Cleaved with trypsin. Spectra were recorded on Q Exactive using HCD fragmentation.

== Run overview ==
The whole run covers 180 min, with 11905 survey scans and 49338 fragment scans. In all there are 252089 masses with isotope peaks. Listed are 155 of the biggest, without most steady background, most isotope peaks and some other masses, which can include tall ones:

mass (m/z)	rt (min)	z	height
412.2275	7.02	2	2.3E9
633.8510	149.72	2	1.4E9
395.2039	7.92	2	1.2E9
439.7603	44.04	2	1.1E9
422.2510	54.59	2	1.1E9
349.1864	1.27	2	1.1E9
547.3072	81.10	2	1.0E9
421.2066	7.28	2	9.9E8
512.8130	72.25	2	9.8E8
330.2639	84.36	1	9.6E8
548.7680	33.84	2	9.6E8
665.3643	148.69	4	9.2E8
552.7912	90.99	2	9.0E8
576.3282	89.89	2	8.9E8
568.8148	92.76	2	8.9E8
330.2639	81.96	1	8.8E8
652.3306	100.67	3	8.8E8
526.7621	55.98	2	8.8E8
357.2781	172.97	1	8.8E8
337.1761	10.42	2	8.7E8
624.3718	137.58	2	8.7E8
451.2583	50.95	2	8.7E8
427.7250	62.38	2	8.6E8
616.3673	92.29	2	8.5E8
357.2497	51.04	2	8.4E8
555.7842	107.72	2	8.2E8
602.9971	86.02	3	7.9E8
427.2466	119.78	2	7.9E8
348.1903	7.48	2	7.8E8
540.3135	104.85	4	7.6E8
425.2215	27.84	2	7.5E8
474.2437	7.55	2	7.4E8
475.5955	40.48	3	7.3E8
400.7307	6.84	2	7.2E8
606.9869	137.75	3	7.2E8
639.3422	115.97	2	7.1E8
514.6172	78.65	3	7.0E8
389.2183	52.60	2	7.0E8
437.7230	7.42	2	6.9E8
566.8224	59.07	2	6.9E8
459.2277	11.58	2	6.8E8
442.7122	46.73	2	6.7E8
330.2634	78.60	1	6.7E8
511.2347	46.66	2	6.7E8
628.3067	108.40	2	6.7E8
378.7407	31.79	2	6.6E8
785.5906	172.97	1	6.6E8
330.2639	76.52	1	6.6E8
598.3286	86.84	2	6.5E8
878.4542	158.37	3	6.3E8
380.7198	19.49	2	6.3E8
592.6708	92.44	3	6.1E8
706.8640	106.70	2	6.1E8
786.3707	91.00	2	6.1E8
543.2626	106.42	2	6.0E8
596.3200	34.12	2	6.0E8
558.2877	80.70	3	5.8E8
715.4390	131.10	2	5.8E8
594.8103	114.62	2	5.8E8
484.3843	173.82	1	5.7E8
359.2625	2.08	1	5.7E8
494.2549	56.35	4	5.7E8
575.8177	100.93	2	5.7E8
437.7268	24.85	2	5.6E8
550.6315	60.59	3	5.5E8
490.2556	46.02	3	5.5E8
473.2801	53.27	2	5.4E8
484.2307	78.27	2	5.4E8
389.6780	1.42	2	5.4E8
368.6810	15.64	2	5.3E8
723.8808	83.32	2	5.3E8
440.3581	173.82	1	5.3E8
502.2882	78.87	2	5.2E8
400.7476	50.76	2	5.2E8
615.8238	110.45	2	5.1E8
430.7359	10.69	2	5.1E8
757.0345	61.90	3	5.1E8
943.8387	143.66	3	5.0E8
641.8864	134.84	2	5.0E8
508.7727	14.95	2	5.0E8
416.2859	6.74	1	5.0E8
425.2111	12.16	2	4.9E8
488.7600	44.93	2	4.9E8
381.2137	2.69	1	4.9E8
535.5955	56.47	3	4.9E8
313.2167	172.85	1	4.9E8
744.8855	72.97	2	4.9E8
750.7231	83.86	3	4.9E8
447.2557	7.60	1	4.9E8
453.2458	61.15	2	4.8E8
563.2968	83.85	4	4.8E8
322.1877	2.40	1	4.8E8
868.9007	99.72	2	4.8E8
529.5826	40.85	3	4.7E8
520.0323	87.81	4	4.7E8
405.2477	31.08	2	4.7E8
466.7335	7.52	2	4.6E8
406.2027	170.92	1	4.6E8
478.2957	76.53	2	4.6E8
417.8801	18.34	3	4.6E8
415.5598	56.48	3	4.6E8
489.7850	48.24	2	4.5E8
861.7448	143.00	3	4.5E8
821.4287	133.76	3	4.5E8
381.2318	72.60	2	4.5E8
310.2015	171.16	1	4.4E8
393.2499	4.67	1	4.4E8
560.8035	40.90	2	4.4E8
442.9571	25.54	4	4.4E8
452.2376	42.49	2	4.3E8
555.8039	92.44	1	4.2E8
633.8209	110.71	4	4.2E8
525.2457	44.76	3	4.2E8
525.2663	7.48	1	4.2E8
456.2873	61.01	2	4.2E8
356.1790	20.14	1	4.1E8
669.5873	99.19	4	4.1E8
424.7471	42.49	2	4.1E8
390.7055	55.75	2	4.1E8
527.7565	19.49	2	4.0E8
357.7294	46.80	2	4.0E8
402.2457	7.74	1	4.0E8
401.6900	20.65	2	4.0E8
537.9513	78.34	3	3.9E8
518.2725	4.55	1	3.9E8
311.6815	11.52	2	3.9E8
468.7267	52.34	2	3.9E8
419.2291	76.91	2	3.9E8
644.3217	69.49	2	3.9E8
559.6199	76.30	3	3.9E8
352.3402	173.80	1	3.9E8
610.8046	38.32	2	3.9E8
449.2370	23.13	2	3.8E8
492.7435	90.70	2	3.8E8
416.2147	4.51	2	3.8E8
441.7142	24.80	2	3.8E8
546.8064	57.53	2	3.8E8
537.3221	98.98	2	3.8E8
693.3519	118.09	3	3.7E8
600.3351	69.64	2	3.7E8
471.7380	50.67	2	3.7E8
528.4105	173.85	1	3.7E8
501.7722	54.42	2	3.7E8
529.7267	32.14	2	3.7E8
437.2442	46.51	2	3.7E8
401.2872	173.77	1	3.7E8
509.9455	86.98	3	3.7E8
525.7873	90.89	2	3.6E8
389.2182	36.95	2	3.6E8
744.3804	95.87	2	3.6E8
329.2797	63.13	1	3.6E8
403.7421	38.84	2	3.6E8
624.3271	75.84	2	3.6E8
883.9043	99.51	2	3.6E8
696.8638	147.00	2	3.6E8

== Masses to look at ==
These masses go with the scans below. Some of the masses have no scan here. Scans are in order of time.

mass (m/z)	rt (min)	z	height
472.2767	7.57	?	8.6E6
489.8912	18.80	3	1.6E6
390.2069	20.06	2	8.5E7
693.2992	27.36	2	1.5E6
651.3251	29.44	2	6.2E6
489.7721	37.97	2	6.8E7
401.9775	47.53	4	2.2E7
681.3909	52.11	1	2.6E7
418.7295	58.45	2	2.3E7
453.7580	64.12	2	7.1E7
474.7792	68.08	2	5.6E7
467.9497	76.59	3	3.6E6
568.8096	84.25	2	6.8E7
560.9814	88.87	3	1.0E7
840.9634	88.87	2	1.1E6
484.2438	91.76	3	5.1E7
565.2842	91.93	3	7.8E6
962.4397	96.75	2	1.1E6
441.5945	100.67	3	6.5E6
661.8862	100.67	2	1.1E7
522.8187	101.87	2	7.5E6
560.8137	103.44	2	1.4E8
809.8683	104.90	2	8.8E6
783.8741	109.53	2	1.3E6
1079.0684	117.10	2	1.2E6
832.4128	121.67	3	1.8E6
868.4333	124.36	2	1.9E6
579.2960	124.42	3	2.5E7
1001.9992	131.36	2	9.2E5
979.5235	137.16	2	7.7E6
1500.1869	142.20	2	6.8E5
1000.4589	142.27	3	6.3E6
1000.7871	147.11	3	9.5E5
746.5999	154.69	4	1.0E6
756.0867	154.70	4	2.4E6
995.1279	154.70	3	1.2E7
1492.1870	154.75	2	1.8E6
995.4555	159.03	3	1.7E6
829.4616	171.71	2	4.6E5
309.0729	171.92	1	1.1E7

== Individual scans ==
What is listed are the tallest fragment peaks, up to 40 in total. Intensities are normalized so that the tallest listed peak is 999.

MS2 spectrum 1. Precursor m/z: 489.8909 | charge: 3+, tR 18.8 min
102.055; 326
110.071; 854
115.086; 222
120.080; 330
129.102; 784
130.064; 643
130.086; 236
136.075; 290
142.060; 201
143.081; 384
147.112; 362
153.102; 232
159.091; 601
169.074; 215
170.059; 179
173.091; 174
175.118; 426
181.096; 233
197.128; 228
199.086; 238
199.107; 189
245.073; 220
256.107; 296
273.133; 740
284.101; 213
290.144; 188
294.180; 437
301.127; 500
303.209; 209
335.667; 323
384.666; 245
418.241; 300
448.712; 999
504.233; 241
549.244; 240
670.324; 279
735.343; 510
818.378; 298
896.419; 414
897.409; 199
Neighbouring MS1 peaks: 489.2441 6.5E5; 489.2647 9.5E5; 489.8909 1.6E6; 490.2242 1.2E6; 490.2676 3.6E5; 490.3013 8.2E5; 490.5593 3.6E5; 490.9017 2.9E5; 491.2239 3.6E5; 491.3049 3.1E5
Ranking:
1) NWAAEPEHDDRK, very strong, 99%
Matched peaks:
147.112,y1 +K
303.209,y2 +R
418.241,y3 +D
670.324,y5 +HD
335.667,y5 2+
896.419,y7 +PE
448.712,y7 2+
301.127,b2 +NW
129.102,y1-H2O
130.086,y1-NH3
504.233,y8-H2O 2+
284.101,b2-NH3
273.133,a2
115.086,AA-CO internal
143.081,AA internal
102.055,imm(E)
110.071,imm(H)
159.091,imm(W)

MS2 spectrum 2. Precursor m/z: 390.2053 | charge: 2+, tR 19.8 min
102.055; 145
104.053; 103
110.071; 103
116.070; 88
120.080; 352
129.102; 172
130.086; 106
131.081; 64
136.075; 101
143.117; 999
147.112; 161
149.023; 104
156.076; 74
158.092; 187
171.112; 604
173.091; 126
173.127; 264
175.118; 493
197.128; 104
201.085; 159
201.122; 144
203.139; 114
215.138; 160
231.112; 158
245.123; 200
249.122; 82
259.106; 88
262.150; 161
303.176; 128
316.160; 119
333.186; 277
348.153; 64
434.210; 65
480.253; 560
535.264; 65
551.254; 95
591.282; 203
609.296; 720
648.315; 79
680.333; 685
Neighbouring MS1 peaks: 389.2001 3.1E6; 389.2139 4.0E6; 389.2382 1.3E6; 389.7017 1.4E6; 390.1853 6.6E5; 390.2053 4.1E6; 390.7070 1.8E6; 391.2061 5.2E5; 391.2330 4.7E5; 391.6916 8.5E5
Ranking:
1) VAEFASR, very strong, 99%
Matched peaks:
175.118,y1 +R
262.150,y2 +S
333.186,y3 +A
480.253,y4 +F
609.296,y5 +E
680.333,y6 +A
171.112,b2 +VA
158.092,y1-NH3
245.123,y2-NH3
316.160,y3-NH3
591.282,y5-H2O
143.117,a2
173.091,AE-CO internal
201.085,AE internal
348.153,AEF internal
102.055,imm(E)
120.080,imm(F)

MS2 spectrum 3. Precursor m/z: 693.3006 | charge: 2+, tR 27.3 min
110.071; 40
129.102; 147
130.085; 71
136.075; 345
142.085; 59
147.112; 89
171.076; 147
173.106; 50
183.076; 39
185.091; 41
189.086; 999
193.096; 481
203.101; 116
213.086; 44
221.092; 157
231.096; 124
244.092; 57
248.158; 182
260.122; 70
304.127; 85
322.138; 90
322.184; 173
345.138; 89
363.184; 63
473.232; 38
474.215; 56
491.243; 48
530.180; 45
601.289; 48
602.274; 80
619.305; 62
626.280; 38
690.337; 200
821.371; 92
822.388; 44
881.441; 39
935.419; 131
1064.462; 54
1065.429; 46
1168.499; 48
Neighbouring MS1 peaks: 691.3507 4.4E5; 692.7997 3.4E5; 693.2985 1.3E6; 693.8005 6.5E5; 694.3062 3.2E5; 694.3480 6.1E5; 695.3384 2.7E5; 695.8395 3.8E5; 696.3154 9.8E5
Ranking:
1) GYTENMAQQDTK, very strong, 99%
Matched peaks:
147.112,y1 +K
248.158,y2 +T
363.184,y3 +D
491.243,y4 +Q
619.305,y5 +Q
690.337,y6 +A
821.371,y7 +M
935.419,y8 +N
1064.462,y9 +E
221.092,b2 +GY
322.138,b3 +T
129.102,y1-H2O
130.085,y1-NH3
473.232,y4-H2O
474.215,y4-NH3
601.289,y5-H2O
602.274,y5-NH3
304.127,b3-H2O
193.096,a2
203.101,TE-CO internal
213.086,TE-H2O internal
231.096,TE internal
244.092,EN internal
345.138,TEN internal
136.075,imm(Y)

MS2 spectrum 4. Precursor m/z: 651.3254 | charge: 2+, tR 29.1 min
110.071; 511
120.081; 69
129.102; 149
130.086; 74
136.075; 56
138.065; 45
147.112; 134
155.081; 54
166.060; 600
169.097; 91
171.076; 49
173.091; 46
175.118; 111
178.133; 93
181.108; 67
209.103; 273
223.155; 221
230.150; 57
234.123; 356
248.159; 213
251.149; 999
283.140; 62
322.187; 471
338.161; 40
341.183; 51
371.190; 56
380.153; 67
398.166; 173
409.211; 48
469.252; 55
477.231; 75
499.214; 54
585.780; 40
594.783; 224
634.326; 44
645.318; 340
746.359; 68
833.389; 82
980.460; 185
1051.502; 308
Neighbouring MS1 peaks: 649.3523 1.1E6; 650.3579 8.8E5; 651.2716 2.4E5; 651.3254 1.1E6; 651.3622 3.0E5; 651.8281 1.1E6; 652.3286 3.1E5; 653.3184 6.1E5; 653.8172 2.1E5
Ranking:
1) IHAFSTPANDTK, very strong, 99%
Matched peaks:
147.112,y1 +K
248.159,y2 +T
477.231,y4 +ND
645.318,y6 +PA
746.359,y7 +T
833.389,y8 +S
980.460,y9 +F
1051.502,y10 +A
594.783,y11 2+ +H
251.149,b2 +IH
322.187,b3 +A
469.252,b4 +F
129.102,y1-H2O
130.086,y1-NH3
230.150,y2-H2O
585.780,y11-H2O 2+
223.155,a2
169.097,PA internal
181.108,HA-CO internal
209.103,HA internal
283.140,PAN internal
398.166,PAND internal
499.214,PANDT internal
110.071,imm(H)
120.081,imm(F)

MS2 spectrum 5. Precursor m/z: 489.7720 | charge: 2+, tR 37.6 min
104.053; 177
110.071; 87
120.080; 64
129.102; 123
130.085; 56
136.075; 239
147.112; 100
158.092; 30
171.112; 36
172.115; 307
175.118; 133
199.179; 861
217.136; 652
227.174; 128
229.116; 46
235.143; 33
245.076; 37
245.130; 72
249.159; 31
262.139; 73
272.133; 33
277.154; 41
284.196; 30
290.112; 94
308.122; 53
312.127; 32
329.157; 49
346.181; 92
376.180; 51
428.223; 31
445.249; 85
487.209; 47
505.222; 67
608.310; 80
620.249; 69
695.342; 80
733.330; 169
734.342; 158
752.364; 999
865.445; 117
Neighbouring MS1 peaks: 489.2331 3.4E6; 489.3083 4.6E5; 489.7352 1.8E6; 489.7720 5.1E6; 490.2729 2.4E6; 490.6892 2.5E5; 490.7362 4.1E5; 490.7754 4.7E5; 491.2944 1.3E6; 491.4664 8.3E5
Ranking:
1) IIGSYVGNR, very strong, 99%
Matched peaks:
175.118,y1 +R
346.181,y3 +GN
445.249,y4 +V
608.310,y5 +Y
695.342,y6 +S
752.364,y7 +G
865.445,y8 +I
227.174,b2 +II
284.196,b3 +G
158.092,y1-NH3
272.133,y2-NH3
329.157,y3-NH3
428.223,y4-NH3
199.179,a2
171.112,IG internal
290.112,GSY-H2O internal
308.122,GSY internal
136.075,imm(Y)

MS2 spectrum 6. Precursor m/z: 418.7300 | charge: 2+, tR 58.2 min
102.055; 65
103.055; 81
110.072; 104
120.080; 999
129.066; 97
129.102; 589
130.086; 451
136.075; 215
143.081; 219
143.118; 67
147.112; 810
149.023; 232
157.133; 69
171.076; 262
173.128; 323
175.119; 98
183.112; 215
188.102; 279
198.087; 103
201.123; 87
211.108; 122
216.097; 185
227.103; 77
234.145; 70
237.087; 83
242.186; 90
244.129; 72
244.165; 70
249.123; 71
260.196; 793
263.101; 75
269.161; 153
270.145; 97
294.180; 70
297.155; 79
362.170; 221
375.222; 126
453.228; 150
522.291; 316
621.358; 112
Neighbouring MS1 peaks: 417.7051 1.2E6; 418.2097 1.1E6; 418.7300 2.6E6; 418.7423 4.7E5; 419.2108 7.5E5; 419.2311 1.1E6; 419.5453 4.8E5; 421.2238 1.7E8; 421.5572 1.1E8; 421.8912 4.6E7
Ranking:
1) NTVFDIK, strong, 95%
Matched peaks:
147.112,y1 +K
260.196,y2 +I
375.222,y3 +D
522.291,y4 +F
621.358,y5 +V
216.097,b2 +NT
129.102,y1-H2O
130.086,y1-NH3
242.186,y2-H2O
198.087,b2-H2O
297.155,b3-H2O
188.102,a2
173.128,TV-CO internal
183.112,TV-H2O internal
201.123,TV internal
263.101,FD internal
362.170,VFD internal
120.080,imm(F)

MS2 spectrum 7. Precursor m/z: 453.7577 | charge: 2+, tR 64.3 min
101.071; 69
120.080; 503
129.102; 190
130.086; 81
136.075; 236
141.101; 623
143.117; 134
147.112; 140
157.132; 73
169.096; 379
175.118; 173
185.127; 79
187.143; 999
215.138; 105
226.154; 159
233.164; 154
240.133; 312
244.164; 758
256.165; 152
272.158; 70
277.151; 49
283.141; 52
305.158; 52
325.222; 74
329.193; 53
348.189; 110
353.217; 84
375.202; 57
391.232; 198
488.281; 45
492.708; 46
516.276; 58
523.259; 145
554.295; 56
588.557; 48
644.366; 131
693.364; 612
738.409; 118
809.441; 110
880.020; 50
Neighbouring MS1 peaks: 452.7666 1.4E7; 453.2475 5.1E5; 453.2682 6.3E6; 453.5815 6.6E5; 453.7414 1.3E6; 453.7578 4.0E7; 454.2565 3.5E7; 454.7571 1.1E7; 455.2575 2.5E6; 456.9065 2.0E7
Ranking:
1) PAAIYFPK, very strong, 99%
Matched peaks:
147.112,y1 +K
244.164,y2 +P
391.232,y3 +F
554.295,y4 +Y
738.409,y6 +AI
169.096,b2 +PA
240.133,b3 +A
353.217,b4 +I
516.276,b5 +Y
129.102,y1-H2O
130.086,y1-NH3
226.154,y2-H2O
141.101,a2
325.222,a4
488.281,a5
157.132,AI-CO internal
185.127,AI internal
256.165,AAI internal
277.151,IY internal
348.189,AIY internal
120.080,imm(F)
136.075,imm(Y)

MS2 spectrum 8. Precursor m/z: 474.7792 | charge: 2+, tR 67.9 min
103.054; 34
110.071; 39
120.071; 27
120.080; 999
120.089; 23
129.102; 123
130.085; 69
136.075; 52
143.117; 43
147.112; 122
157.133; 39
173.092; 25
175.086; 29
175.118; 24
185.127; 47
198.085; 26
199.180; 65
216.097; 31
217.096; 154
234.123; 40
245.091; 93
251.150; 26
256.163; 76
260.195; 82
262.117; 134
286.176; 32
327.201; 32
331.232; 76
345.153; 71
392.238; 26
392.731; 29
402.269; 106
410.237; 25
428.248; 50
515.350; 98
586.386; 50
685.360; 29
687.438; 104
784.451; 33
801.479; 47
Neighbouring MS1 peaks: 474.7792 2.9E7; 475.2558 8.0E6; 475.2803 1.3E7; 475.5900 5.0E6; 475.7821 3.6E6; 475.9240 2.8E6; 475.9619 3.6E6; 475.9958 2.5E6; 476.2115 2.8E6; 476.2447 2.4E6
Ranking:
1) FNTALAALK, very strong, 99%
Matched peaks:
147.112,y1 +K
260.195,y2 +L
331.232,y3 +A
402.269,y4 +A
515.350,y5 +L
586.386,y6 +A
687.438,y7 +T
801.479,y8 +N
262.117,b2 +FN
129.102,y1-H2O
130.085,y1-NH3
784.451,y8-NH3
392.238,y8-H2O 2+
392.731,y8-NH3 2+
245.091,b2-NH3
345.153,b3-H2O
234.123,a2
157.133,AL-CO internal
173.092,TA internal
185.127,AL internal
198.085,NT-H2O internal
216.097,NT internal
256.163,ALA internal
286.176,TAL internal
327.201,ALAA internal
120.080,imm(F)

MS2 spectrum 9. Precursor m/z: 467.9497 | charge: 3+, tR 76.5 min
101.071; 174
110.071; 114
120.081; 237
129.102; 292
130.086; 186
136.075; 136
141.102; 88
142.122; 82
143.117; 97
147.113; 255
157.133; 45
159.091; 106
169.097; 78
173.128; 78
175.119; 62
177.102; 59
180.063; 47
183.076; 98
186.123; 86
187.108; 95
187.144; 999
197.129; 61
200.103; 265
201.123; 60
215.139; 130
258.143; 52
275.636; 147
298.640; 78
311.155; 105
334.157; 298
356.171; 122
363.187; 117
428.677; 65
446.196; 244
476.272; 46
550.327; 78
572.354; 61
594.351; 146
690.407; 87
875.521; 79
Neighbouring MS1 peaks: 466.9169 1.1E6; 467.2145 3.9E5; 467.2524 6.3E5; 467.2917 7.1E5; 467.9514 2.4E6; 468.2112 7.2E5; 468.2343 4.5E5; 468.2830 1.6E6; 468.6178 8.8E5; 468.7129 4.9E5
Ranking:
1) TIAQIK(cam)TLISEK, strong, 90%
Matched peaks:
147.113,y1 +K
363.187,y3 +SE
476.272,y4 +I
690.407,y6 +TL
875.521,y7 +K(cam)
594.351,y10 2+ +AQI
215.139,b2 +TI
129.102,y1-H2O
130.086,y1-NH3
258.143,y2-H2O
550.327,y9-NH3 2+
197.129,b2-H2O
187.144,a2
101.071,imm(Q)

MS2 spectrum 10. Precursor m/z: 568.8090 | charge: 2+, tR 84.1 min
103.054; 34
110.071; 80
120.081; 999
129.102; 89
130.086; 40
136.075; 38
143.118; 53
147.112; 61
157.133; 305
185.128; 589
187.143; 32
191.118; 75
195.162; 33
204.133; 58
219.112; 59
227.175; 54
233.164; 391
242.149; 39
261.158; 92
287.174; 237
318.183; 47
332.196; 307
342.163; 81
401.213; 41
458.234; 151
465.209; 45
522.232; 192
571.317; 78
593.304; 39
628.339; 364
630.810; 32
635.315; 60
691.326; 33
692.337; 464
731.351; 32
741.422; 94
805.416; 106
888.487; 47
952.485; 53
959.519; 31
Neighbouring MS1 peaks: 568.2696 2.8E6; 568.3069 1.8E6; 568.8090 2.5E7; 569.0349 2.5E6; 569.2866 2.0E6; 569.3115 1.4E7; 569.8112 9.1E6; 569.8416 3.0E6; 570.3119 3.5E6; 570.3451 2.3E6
Ranking:
1) IAFIGLGNM(ox)GK, very strong, 99%
Matched peaks:
147.112,y1 +K
204.133,y2 +G
465.209,y4 +NM(ox)
522.232,y5 +G
635.315,y6 +L
692.337,y7 +G
805.416,y8 +I
952.485,y9 +F
185.128,b2 +IA
332.196,b3 +F
129.102,y1-H2O
130.086,y1-NH3
401.213,y4-CH4SO
458.234,y5-CH4SO
571.317,y6-CH4SO
628.339,y7-CH4SO
741.422,y8-CH4SO
888.487,y9-CH4SO
157.133,a2
191.118,AF-CO internal
219.112,AF internal
233.164,FI-CO internal
261.158,FI internal
318.183,FIG internal
120.081,imm(F)

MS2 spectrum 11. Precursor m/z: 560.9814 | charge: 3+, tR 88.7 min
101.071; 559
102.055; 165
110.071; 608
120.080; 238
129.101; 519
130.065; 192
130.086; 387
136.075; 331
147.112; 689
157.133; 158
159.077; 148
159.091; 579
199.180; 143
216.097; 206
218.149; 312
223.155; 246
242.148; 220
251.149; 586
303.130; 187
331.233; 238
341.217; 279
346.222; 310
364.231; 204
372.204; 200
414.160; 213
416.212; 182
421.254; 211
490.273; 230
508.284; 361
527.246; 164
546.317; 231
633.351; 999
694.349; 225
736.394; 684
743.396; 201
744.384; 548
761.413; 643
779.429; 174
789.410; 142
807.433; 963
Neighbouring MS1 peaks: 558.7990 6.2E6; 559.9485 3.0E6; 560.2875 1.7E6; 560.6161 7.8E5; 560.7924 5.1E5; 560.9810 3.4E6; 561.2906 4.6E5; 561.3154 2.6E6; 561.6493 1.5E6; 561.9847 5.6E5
Ranking:
1) HLIGSLDALQSSQLAK, very strong, 99%
Matched peaks:
147.112,y1 +K
218.149,y2 +A
331.233,y3 +L
546.317,y5 +SQ
633.351,y6 +S
761.413,y7 +Q
251.149,b2 +HL
364.231,b3 +I
421.254,b4 +G
508.284,b5 +S
736.394,b7 +LD
807.433,b8 +A
129.101,y1-H2O
130.086,y1-NH3
743.396,y7-H2O
744.384,y7-NH3
372.204,y7-H2O 2+
346.222,b3-H2O
490.273,b5-H2O
789.410,b8-H2O
223.155,a2
216.097,QS internal
242.148,LQ internal
303.130,QSS internal
416.212,LQSS internal
101.071,imm(Q)
110.071,imm(H)

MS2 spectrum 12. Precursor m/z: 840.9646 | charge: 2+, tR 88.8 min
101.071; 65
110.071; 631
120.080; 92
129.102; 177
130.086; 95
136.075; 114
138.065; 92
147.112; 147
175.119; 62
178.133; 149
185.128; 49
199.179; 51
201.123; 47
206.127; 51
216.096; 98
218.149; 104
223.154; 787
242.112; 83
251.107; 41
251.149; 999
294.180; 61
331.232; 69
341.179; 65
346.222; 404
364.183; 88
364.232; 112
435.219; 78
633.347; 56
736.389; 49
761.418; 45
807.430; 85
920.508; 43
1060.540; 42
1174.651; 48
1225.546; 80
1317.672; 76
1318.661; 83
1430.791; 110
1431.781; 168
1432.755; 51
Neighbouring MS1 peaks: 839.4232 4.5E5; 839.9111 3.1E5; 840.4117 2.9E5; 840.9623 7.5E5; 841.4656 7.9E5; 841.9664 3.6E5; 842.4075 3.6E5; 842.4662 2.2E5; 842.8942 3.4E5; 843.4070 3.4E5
The same neutral mass as scan 11, at another charge and at about the same time. The peaks in common include that scan's b3, b7, b8, y1, y2, y3, y6 and y7.
Ranking:
1) HLIGSLDALQSSQLAK, very strong, 99%
Matched peaks:
147.112,y1 +K
218.149,y2 +A
331.232,y3 +L
633.347,y6 +SSQ
761.418,y7 +Q
251.149,b2 +HL
364.232,b3 +I
736.389,b7
807.430,b8 +A
920.508,b9 +L
129.102,y1-H2O
130.086,y1-NH3
201.123,y2-NH3
346.222,b3-H2O
223.154,a2
185.128,AL internal
216.096,QS internal
101.071,imm(Q)
110.071,imm(H)

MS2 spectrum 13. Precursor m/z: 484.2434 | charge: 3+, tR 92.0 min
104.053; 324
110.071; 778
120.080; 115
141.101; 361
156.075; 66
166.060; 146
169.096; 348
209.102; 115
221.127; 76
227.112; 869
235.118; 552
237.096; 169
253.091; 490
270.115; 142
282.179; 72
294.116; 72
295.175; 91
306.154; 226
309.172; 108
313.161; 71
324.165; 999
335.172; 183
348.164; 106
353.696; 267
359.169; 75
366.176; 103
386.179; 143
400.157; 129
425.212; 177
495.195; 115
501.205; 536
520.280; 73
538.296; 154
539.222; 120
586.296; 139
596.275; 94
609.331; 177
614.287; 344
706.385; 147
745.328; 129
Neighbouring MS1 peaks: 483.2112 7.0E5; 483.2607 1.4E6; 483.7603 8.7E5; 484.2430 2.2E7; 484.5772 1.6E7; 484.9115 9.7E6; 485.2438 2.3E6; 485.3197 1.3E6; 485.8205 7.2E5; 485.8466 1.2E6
Ranking:
1) TFHDLMPAITPHA, very strong, 99%
Matched peaks:
227.112,y2 +HA
324.165,y3 +P
425.212,y4 +T
538.296,y5 +I
609.331,y6 +A
706.385,y7 +P
353.696,y7 2+
386.179,b3 +TFH
501.205,b4 +D
614.287,b5 +L
745.328,b6 +M
209.102,y2-H2O
306.154,y3-H2O
520.280,y5-H2O
596.275,b5-H2O
221.127,a2
586.296,a5
141.101,PA-CO internal
169.096,PA internal
235.118,PH internal
253.091,HD internal
282.179,PAI internal
366.176,HDL internal
400.157,FHD internal
104.053,imm(M)
110.071,imm(H)
120.080,imm(F)

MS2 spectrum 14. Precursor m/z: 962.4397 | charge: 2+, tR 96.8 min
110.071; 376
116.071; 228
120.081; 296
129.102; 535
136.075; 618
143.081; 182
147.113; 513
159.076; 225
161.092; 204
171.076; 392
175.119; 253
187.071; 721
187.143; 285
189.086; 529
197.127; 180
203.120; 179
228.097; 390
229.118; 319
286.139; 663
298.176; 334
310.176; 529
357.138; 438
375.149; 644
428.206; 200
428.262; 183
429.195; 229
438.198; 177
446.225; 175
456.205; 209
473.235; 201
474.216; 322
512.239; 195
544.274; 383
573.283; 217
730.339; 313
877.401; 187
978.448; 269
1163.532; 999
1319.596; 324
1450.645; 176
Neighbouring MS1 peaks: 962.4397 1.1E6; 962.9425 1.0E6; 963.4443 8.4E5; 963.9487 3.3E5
Ranking:
1) STGEVMGVGQTFGEAYYK, very strong, 99%
Matched peaks:
147.113,y1 +K
310.176,y2 +Y
473.235,y3 +Y
544.274,y4 +A
730.339,y6 +GE
877.401,y7 +F
978.448,y8 +T
1163.532,y10 +GQ
1450.645,y13 +MGV
189.086,b2 +ST
375.149,b4 +GE
474.216,b5 +V
129.102,y1-H2O
171.076,b2-H2O
228.097,b3-H2O
357.138,b4-H2O
456.205,b5-H2O
161.092,a2
446.225,a5
159.076,TG internal
187.071,GE internal
229.118,EV internal
286.139,GEV internal
120.081,imm(F)
136.075,imm(Y)

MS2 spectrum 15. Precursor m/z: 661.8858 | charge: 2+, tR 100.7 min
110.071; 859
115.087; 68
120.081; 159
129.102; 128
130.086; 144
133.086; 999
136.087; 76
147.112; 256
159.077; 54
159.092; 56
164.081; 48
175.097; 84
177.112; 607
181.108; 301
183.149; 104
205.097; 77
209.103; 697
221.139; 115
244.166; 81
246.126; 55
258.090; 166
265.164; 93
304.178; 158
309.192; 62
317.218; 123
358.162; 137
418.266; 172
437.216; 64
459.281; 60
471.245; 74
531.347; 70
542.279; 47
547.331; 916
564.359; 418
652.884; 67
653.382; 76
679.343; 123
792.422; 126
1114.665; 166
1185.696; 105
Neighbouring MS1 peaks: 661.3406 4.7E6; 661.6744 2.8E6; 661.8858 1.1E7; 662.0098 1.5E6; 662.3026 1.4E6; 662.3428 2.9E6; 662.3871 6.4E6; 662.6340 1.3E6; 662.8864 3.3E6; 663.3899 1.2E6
Ranking:
1) HALDELIITGIK, very strong, 99%
Matched peaks:
147.112,y1 +K
317.218,y3 +GI
418.266,y4 +T
531.347,y5 +I
1114.665,y10
1185.696,y11 +A
209.103,b2 +HA
437.216,b4 +LD
679.343,b6 +EL
792.422,b7 +I
129.102,y1-H2O
130.086,y1-NH3
304.178,b3-H2O
181.108,a2
652.884,precursor-H2O 2+
653.382,precursor-NH3 2+
159.077,TG internal
358.162,LDE internal
471.245,LDEL internal
110.071,imm(H)

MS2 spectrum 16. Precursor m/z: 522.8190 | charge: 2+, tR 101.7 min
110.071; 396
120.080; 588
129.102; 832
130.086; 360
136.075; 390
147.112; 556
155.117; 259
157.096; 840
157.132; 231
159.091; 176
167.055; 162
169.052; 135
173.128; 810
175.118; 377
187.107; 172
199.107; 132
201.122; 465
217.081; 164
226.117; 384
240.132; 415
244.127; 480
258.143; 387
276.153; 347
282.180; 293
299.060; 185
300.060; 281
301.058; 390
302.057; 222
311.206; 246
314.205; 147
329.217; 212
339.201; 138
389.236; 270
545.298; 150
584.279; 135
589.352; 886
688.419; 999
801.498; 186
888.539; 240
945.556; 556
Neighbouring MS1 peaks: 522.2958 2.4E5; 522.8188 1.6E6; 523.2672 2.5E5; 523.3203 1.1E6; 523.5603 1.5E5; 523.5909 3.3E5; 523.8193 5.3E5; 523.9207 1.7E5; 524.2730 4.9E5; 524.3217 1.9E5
Ranking:
1) VGSLVSLLEK, very strong, 99%
Matched peaks:
147.112,y1 +K
276.153,y2 +E
389.236,y3 +L
589.352,y5 +SL
688.419,y6 +V
801.498,y7 +L
888.539,y8 +S
945.556,y9 +G
157.096,b2 +VG
244.127,b3 +S
130.086,y1-NH3
258.143,y2-H2O
226.117,b3-H2O
339.201,b4-H2O
129.102,a2
173.128,SL-CO internal
187.107,VS internal
201.122,SL internal
314.205,SLL internal

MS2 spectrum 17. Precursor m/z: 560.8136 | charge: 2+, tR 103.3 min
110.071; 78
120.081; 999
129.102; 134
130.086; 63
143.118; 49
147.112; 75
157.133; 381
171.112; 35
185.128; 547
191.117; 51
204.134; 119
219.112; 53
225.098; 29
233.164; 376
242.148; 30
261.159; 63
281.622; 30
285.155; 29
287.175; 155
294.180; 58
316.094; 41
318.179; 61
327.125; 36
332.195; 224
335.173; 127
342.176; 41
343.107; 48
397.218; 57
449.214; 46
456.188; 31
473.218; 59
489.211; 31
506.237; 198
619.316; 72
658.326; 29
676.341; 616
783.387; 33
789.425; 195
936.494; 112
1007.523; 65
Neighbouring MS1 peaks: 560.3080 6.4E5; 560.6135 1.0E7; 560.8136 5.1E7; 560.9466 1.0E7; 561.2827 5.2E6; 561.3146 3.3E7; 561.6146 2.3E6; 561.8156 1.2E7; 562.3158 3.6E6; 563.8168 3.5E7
Compared with scan 10, the neutral mass is about 15.99 Da lighter. Recurring here: that scan's b2, b3, y1 and y2. Moved by the same mass: scan 10's y4 to 449.214, y5 to 506.237, y6 to 619.316, y7 to 676.341, y8 to 789.425.
Ranking:
1) IAFIGLGNMGK, very strong, 99%
Matched peaks:
147.112,y1 +K
204.134,y2 +G
335.173,y3 +M
449.214,y4 +N
506.237,y5 +G
619.316,y6 +L
676.341,y7 +G
789.425,y8 +I
936.494,y9 +F
1007.523,y10 +A
185.128,b2 +IA
332.195,b3 +F
129.102,y1-H2O
130.086,y1-NH3
489.211,y5-NH3
157.133,a2
143.118,IG-CO internal
171.112,IG internal
191.117,AF-CO internal
219.112,AF internal
233.164,FI-CO internal
261.159,FI internal
285.155,LGN internal
318.179,FIG internal
342.176,GLGN internal
120.081,imm(F)

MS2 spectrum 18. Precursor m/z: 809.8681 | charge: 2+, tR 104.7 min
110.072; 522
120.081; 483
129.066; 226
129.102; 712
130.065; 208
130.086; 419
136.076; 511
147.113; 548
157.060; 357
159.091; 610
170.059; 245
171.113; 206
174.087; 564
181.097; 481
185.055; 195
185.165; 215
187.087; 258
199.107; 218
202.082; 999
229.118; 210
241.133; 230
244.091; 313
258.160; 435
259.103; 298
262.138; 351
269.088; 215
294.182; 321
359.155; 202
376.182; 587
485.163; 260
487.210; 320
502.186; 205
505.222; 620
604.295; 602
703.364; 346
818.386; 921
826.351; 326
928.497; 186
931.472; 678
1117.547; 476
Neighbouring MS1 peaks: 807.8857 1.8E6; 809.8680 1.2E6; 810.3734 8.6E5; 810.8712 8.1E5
Ranking:
1) NSGNEWLDVVENDK, very strong, 99%
Matched peaks:
147.113,y1 +K
262.138,y2 +D
376.182,y3 +N
505.222,y4 +E
604.295,y5 +V
703.364,y6 +V
818.386,y7 +D
931.472,y8 +L
1117.547,y9 +W
202.082,b2 +NS
259.103,b3 +G
502.186,b5 +NE
129.102,y1-H2O
130.086,y1-NH3
359.155,y3-NH3
487.210,y4-H2O
185.055,b2-NH3
485.163,b5-NH3
174.087,a2
229.118,LD internal
244.091,NE internal
159.091,imm(W)

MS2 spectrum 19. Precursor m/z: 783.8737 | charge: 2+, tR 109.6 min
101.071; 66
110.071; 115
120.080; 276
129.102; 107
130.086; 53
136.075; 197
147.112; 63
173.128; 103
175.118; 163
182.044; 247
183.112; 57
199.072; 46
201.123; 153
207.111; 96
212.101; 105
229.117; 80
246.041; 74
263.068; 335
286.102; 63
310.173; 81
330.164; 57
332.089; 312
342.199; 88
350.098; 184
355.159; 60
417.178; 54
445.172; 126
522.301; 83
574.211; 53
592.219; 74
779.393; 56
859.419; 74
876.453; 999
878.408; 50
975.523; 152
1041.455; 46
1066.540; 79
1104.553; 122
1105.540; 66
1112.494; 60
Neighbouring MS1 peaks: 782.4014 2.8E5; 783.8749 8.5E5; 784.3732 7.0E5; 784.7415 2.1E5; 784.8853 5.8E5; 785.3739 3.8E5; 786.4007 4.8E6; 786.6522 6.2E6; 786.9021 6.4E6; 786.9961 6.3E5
Ranking:
1) DM(ox)SLEVPGAEVFTR, very strong, 99%
Matched peaks:
175.118,y1 +R
522.301,y4 +VFT
779.393,y7 +GAE
876.453,y8 +P
975.523,y9 +V
1104.553,y10 +E
263.068,b2 +DM(ox)
350.098,b3 +S
592.219,b5 +LE
859.419,y8-NH3
199.072,b2-CH4SO
286.102,b3-CH4SO
332.089,b3-H2O
445.172,b4-H2O
574.211,b5-H2O
173.128,SL-CO internal
183.112,SL-H2O internal
201.123,SL internal
229.117,EV internal
330.164,SLE internal
342.199,LEV internal
355.159,PGAE internal
120.080,imm(F)

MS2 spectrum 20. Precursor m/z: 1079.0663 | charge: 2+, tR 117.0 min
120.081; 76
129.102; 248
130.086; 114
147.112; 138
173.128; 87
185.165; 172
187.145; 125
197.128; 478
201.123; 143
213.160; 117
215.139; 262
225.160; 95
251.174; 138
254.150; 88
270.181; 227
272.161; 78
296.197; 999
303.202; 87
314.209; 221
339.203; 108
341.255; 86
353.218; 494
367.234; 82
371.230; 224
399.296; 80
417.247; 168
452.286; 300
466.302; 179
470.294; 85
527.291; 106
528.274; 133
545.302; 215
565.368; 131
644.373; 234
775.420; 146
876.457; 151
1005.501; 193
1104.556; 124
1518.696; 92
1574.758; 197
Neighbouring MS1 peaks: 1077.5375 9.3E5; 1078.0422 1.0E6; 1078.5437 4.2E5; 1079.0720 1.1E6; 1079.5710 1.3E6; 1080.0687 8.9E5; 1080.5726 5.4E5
Ranking:
1) LTVIGVGGGGGNAVETMVQNGVK, very strong, 99%
Matched peaks:
147.112,y1 +K
303.202,y3 +GV
417.247,y4 +N
545.302,y5 +Q
644.373,y6 +V
775.420,y7 +M
876.457,y8 +T
1005.501,y9 +E
1104.556,y10 +V
1574.758,y17
215.139,b2 +LT
314.209,b3 +V
129.102,y1-H2O
130.086,y1-NH3
528.274,y5-NH3
197.128,b2-H2O
296.197,b3-H2O
466.302,b5-H2O
565.368,b6-H2O
187.145,a2
173.128,TV-CO internal
185.165,VI-CO internal
201.123,TV internal
213.160,VI internal
270.181,VIG internal
371.230,TVIG internal

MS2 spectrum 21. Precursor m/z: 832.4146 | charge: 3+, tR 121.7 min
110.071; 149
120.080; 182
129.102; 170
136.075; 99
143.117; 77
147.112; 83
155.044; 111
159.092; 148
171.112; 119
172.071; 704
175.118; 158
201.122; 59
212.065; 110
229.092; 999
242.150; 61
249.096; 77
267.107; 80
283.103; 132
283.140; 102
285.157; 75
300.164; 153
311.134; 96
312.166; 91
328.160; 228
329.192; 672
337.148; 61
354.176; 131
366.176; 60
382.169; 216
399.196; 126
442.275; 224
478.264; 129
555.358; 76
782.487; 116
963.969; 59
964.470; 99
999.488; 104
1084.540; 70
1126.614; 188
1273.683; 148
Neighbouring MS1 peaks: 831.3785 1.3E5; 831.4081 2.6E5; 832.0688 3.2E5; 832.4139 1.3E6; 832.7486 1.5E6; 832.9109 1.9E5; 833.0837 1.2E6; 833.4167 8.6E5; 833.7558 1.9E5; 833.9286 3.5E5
Ranking: no reliable match

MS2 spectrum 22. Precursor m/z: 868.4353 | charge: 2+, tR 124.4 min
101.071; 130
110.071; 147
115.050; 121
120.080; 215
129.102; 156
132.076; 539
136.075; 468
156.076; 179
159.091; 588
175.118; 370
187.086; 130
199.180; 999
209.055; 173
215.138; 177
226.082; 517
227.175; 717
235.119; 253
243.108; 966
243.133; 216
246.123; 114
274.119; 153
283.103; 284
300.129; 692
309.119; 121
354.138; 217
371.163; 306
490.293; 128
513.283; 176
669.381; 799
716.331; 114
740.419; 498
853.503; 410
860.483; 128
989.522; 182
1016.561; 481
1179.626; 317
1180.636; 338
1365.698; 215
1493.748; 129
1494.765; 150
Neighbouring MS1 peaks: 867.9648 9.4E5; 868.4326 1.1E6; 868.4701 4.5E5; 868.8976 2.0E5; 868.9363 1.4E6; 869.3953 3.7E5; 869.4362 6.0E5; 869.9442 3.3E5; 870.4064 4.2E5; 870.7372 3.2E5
Ranking:
1) NQGAWYYLAPHLFR, very strong, 99%
Matched peaks:
175.118,y1 +R
669.381,y5
740.419,y6 +A
853.503,y7 +L
1016.561,y8 +Y
1179.626,y9 +Y
1365.698,y10 +W
1493.748,y12 +GA
243.108,b2 +NQ
300.129,b3 +G
371.163,b4 +A
226.082,b2-NH3
283.103,b3-NH3
354.138,b4-NH3
235.119,PH internal
101.071,imm(Q)
110.071,imm(H)
120.080,imm(F)
136.075,imm(Y)
159.091,imm(W)
1180.636,y9 isotope

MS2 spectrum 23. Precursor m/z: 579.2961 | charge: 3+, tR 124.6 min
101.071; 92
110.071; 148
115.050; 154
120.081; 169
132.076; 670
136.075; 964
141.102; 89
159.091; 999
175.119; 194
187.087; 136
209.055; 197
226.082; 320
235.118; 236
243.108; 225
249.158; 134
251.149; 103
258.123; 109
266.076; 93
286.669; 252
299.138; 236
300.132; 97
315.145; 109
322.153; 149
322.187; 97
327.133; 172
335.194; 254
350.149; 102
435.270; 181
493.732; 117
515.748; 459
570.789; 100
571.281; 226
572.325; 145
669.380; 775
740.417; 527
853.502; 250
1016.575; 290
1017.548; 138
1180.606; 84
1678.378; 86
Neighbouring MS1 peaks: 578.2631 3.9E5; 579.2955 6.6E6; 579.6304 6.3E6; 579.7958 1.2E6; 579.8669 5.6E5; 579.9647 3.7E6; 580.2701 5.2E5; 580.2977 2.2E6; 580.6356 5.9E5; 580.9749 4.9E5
The same neutral mass as scan 22, in a different charge state and at about the same time. Recurring here: scan 22's b2, b3, y1, y5, y6, y7 and y8.
Ranking:
1) NQGAWYYLAPHLFR, very strong, 99%
Matched peaks:
175.119,y1 +R
322.187,y2 +F
435.270,y3 +L
572.325,y4 +H
286.669,y4 2+
669.380,y5 +P
335.194,y5 2+
740.417,y6 +A
853.502,y7 +L
1016.575,y8 +Y
243.108,b2 +NQ
300.132,b3 +G
226.082,b2-NH3
235.118,PH internal
251.149,HL internal
258.123,AW internal
299.138,YY-CO internal
315.145,GAW internal
322.153,WY-CO internal
327.133,YY internal
350.149,WY internal
101.071,imm(Q)
110.071,imm(H)
120.081,imm(F)
136.075,imm(Y)
159.091,imm(W)

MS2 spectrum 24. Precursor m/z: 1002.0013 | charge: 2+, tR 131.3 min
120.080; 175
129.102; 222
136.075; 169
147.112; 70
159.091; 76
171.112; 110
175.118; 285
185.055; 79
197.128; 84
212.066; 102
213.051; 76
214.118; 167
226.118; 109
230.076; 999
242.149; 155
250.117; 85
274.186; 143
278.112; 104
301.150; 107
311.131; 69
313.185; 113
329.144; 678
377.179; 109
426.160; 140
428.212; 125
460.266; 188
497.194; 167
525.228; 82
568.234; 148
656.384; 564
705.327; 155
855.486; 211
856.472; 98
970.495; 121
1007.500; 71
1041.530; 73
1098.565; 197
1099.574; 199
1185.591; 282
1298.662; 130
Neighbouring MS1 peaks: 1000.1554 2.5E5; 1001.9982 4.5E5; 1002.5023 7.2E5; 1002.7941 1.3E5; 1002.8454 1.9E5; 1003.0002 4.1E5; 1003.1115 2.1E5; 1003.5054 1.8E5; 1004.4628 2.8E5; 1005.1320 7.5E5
Ranking:
1) DNVVNYLSGADAQPVWVR, very strong, 99%
Matched peaks:
175.118,y1 +R
274.186,y2 +V
460.266,y3 +W
656.384,y5 +PV
855.486,y7 +AQ
970.495,y8 +D
1041.530,y9 +A
1098.565,y10 +G
1185.591,y11 +S
1298.662,y12 +L
230.076,b2 +DN
329.144,b3 +V
428.212,b4 +V
705.327,b6 +NY
212.066,b2-H2O
213.051,b2-NH3
311.131,b3-H2O
525.228,b5-NH3
301.150,a3
197.128,PV internal
214.118,NV internal
226.118,QP internal
250.117,NY-CO internal
278.112,NY internal
313.185,NVV internal
377.179,VNY internal
136.075,imm(Y)
159.091,imm(W)
1099.574,y10 isotope

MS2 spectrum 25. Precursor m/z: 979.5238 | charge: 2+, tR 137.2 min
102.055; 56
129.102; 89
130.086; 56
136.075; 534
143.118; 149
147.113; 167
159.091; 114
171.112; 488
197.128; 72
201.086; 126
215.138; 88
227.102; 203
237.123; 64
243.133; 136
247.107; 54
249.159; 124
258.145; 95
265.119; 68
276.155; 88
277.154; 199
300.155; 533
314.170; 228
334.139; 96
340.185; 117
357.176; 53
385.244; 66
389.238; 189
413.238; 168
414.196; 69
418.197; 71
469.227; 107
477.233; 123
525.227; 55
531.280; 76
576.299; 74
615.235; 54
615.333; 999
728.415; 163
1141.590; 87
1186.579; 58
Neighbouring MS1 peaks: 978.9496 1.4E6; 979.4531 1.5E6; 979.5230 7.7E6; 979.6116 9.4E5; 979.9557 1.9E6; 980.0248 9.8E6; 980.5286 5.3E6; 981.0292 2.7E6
Ranking:
1) VAELYLQDANLLPELEK, very strong, 99%
Matched peaks:
147.113,y1 +K
276.155,y2 +E
389.238,y3 +L
615.333,y5 +PE
728.415,y6 +L
171.112,b2 +VA
300.155,b3 +E
413.238,b4 +L
576.299,b5 +Y
129.102,y1-H2O
130.086,y1-NH3
258.145,y2-H2O
143.118,a2
385.244,a4
201.086,AE internal
215.138,EL-CO internal
227.102,PE internal
243.133,EL internal
249.159,LY-CO internal
277.154,LY internal
314.170,AEL internal
340.185,LPE internal
357.176,LQD internal
414.196,DANL internal
469.227,PELE internal
477.233,AELY internal
102.055,imm(E)
136.075,imm(Y)

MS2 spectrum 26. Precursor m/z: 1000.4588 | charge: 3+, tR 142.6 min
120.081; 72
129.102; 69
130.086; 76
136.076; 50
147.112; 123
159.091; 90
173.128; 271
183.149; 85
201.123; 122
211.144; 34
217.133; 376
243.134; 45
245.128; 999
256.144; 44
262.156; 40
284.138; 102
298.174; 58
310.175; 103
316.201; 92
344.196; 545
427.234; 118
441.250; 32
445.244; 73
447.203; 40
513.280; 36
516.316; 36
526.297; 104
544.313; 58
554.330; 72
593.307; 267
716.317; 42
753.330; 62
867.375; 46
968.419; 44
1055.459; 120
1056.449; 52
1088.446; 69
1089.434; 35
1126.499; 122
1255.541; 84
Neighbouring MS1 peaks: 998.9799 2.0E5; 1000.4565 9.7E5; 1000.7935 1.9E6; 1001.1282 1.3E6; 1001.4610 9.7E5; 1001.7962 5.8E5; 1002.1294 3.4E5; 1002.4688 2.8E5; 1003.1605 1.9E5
Ranking:
1) TVPFVPISGWNGDNM(ox)IEASTNC(cam)PWYK, very strong, 99%
Matched peaks:
147.112,y1 +K
310.175,y2 +Y
593.307,y4 +PW
753.330,y5 +C(cam)
867.375,y6 +N
968.419,y7 +T
1055.459,y8 +S
1126.499,y9 +A
1255.541,y10 +E
201.123,b2 +TV
298.174,b3 +P
445.244,b4 +F
544.313,b5 +V
129.102,y1-H2O
130.086,y1-NH3
427.234,b4-H2O
526.297,b5-H2O
173.128,a2
516.316,a5
183.149,PI-CO internal
211.144,PI internal
217.133,PF-CO internal
243.134,IE internal
245.128,PF internal
256.144,PW-CO internal
284.138,PW internal
344.196,VPF internal
441.250,PFVP internal
447.203,PWY internal
554.330,PFVPI internal
120.081,imm(F)
136.076,imm(Y)
159.091,imm(W)

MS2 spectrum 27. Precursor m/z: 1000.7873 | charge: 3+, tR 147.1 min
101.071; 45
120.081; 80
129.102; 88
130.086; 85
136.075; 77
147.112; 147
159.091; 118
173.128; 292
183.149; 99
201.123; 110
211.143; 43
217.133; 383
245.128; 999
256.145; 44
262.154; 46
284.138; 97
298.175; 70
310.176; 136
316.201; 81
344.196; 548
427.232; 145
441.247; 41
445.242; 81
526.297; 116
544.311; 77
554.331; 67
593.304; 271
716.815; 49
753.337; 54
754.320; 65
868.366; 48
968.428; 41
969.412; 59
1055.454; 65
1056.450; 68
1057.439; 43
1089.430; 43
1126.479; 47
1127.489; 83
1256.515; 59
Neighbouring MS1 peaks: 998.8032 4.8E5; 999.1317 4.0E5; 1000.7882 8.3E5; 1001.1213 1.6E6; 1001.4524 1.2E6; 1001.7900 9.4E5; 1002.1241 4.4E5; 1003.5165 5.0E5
Against scan 26, the neutral mass is about 0.99 Da heavier. Recurring here: scan 26's b2, b3, b4, b5, y1, y2, y4 and y5. Shifted by that mass: that scan's y6 to 868.366, y7 to 969.412, y8 to 1056.450, y9 to 1127.489, y10 to 1256.515.
Ranking:
1) TVPFVPISGWNGDNM(ox)IEASTN(deam)C(cam)PWYK, moderate, 75%
2) TVPFVPISGW(ox)NGDNMIEASTN(deam)C(cam)PWYK, very weak, 15%
3) TVPFVP(ox)ISGWNGDNMIEASTN(deam)C(cam)PWYK, very weak, 10%
Matched peaks under the best match:
147.112,y1 +K
310.176,y2 +Y
593.304,y4 +PW
753.337,y5 +C(cam)
868.366,y6 +N(deam)
969.412,y7 +T
1056.450,y8 +S
1127.489,y9 +A
1256.515,y10 +E
201.123,b2 +TV
298.175,b3 +P
445.242,b4 +F
544.311,b5 +V
129.102,y1-H2O
130.086,y1-NH3
427.232,b4-H2O
526.297,b5-H2O
173.128,a2
183.149,PI-CO internal
211.143,PI internal
217.133,PF-CO internal
245.128,PF internal
256.145,PW-CO internal
284.138,PW internal
344.196,VPF internal
441.247,PFVP internal
554.331,PFVPI internal
120.081,imm(F)
136.075,imm(Y)
159.091,imm(W)

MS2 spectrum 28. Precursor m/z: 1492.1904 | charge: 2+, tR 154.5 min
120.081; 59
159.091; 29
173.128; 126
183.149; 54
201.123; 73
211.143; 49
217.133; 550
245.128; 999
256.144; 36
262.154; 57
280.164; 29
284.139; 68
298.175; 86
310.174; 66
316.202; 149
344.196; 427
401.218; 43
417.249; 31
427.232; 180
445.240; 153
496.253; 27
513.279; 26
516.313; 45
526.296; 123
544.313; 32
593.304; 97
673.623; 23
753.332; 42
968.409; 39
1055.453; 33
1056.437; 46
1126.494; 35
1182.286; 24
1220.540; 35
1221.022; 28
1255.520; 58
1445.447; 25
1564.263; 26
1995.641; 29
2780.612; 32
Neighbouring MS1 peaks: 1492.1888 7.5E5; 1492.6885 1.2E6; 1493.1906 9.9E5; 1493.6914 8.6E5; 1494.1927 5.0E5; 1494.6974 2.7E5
Relative to scan 26, this peptide measures about 15.99 Da lighter. The peaks in common include scan 26's b5, y2, y4, y5, y7, y8, y9 and y10.
Ranking:
1) TVPFVPISGWNGDNMIEASTNC(cam)PWYK, strong, 90%
Matched peaks:
310.174,y2 +YK
496.253,y3 +W
593.304,y4 +P
753.332,y5 +C(cam)
968.409,y7 +TN
1055.453,y8 +S
1126.494,y9 +A
1255.520,y10 +E
1220.540,y21 2+
201.123,b2 +TV
298.175,b3 +P
445.240,b4 +F
544.313,b5 +V
280.164,b3-H2O
427.232,b4-H2O
526.296,b5-H2O
173.128,a2
417.249,a4
516.313,a5
344.196,VPF internal
120.081,imm(F)
159.091,imm(W)

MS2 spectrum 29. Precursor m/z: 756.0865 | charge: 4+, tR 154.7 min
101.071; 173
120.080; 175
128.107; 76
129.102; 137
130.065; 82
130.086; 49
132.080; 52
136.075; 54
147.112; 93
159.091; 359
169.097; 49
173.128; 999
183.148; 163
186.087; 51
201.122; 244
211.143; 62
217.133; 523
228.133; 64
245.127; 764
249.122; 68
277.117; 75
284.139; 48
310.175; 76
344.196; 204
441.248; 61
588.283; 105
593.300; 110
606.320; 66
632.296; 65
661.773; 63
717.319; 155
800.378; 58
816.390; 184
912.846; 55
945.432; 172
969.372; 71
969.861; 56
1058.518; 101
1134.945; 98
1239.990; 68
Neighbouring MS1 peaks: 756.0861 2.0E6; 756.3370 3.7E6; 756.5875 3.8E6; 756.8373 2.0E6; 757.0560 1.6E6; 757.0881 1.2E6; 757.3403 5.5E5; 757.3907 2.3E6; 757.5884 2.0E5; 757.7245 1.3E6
Ranking:
1) TVPFVPISGWNGDNMIEASTNC(cam)PWYK plus a potassium ion in place of a proton (+37.956 Da), site not determined, weak, 40%
2) other, weak, 60%
Matched peaks:
147.112,y1 +K
310.175,y2 +Y
593.300,y4 +PW
969.372,y16 2+
201.122,b2 +TV
129.102,y1-H2O
130.086,y1-NH3
173.128,a2
344.196,VPF internal
441.248,PFVP internal
120.080,imm(F)
136.075,imm(Y)
159.091,imm(W)

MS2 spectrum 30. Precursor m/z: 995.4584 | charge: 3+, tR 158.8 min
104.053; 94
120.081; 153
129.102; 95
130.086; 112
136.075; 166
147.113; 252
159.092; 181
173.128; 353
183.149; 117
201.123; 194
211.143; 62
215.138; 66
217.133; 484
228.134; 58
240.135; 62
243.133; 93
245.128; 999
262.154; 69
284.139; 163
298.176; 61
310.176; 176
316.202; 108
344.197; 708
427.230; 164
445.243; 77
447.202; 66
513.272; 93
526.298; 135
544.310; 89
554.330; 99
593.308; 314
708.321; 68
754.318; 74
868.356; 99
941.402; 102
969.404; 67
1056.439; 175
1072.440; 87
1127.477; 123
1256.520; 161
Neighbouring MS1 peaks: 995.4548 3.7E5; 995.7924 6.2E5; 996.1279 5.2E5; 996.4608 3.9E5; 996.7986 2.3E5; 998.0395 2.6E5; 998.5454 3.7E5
Against scan 28, this peptide measures about 0.99 Da heavier. Shared peaks include scan 28's b2, b3, b4, b5, y2 and y4. Shifted by that mass: that scan's y7 to 969.404, y8 to 1056.439, y9 to 1127.477, y10 to 1256.520.
Ranking:
1) TVPFVPISGWNGDNMIEASTN(deam)C(cam)PWYK, very strong, 98%
Matched peaks:
147.113,y1 +K
310.176,y2 +Y
593.308,y4 +PW
868.356,y6 +N(deam)C(cam)
969.404,y7 +T
1056.439,y8 +S
1127.477,y9 +A
1256.520,y10 +E
1072.440,y18 2+
201.123,b2 +TV
298.176,b3 +P
445.243,b4 +F
544.310,b5 +V
129.102,y1-H2O
130.086,y1-NH3
427.230,b4-H2O
526.298,b5-H2O
173.128,a2
183.149,PI-CO internal
211.143,PI internal
215.138,IE-CO internal
217.133,PF-CO internal
243.133,IE internal
245.128,PF internal
284.139,PW internal
344.197,VPF internal
447.202,PWY internal
554.330,PFVPI internal
104.053,imm(M)
120.081,imm(F)
136.075,imm(Y)
159.092,imm(W)

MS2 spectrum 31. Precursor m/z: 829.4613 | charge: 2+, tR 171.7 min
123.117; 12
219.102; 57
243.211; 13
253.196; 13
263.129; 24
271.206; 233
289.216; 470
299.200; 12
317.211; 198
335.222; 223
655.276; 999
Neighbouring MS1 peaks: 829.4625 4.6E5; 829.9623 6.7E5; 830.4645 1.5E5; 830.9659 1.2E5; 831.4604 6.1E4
Ranking: not identified

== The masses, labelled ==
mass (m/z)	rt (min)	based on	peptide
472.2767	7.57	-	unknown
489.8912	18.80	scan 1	NWAAEPEHDDRK
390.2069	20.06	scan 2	VAEFASR
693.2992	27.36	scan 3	GYTENMAQQDTK
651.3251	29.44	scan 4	IHAFSTPANDTK
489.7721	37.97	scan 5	IIGSYVGNR
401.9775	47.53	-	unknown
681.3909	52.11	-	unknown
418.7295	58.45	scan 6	NTVFDIK
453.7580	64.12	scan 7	PAAIYFPK
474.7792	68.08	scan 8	FNTALAALK
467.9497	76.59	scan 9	TIAQIK(cam)TLISEK
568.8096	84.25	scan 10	IAFIGLGNM(ox)GK
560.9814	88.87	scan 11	HLIGSLDALQSSQLAK
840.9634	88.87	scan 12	HLIGSLDALQSSQLAK
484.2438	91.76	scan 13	TFHDLMPAITPHA
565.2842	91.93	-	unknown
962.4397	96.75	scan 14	STGEVMGVGQTFGEAYYK
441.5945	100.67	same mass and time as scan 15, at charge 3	HALDELIITGIK
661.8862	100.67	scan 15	HALDELIITGIK
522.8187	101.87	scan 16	VGSLVSLLEK
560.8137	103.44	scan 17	IAFIGLGNMGK
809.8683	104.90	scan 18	NSGNEWLDVVENDK
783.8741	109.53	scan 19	DM(ox)SLEVPGAEVFTR
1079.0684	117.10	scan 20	LTVIGVGGGGGNAVETMVQNGVK
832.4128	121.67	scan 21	unknown
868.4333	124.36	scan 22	NQGAWYYLAPHLFR
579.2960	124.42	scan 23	NQGAWYYLAPHLFR
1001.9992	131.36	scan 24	DNVVNYLSGADAQPVWVR
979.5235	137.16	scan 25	VAELYLQDANLLPELEK
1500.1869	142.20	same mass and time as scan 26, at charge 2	TVPFVPISGWNGDNM(ox)IEASTNC(cam)PWYK
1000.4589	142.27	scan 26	TVPFVPISGWNGDNM(ox)IEASTNC(cam)PWYK
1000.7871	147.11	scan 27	TVPFVPISGWNGDNM(ox)IEASTN(deam)C(cam)PWYK (site uncertain)
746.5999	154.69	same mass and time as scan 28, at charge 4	TVPFVPISGWNGDNMIEASTNC(cam)PWYK
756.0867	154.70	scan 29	TVPFVPISGWNGDNMIEASTNC(cam)PWYK, carrying a potassium ion in place of a proton (+37.956 Da) at an undetermined site (only a guess)
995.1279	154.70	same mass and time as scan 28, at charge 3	TVPFVPISGWNGDNMIEASTNC(cam)PWYK
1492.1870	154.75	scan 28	TVPFVPISGWNGDNMIEASTNC(cam)PWYK
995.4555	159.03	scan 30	TVPFVPISGWNGDNMIEASTN(deam)C(cam)PWYK
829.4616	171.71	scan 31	unknown
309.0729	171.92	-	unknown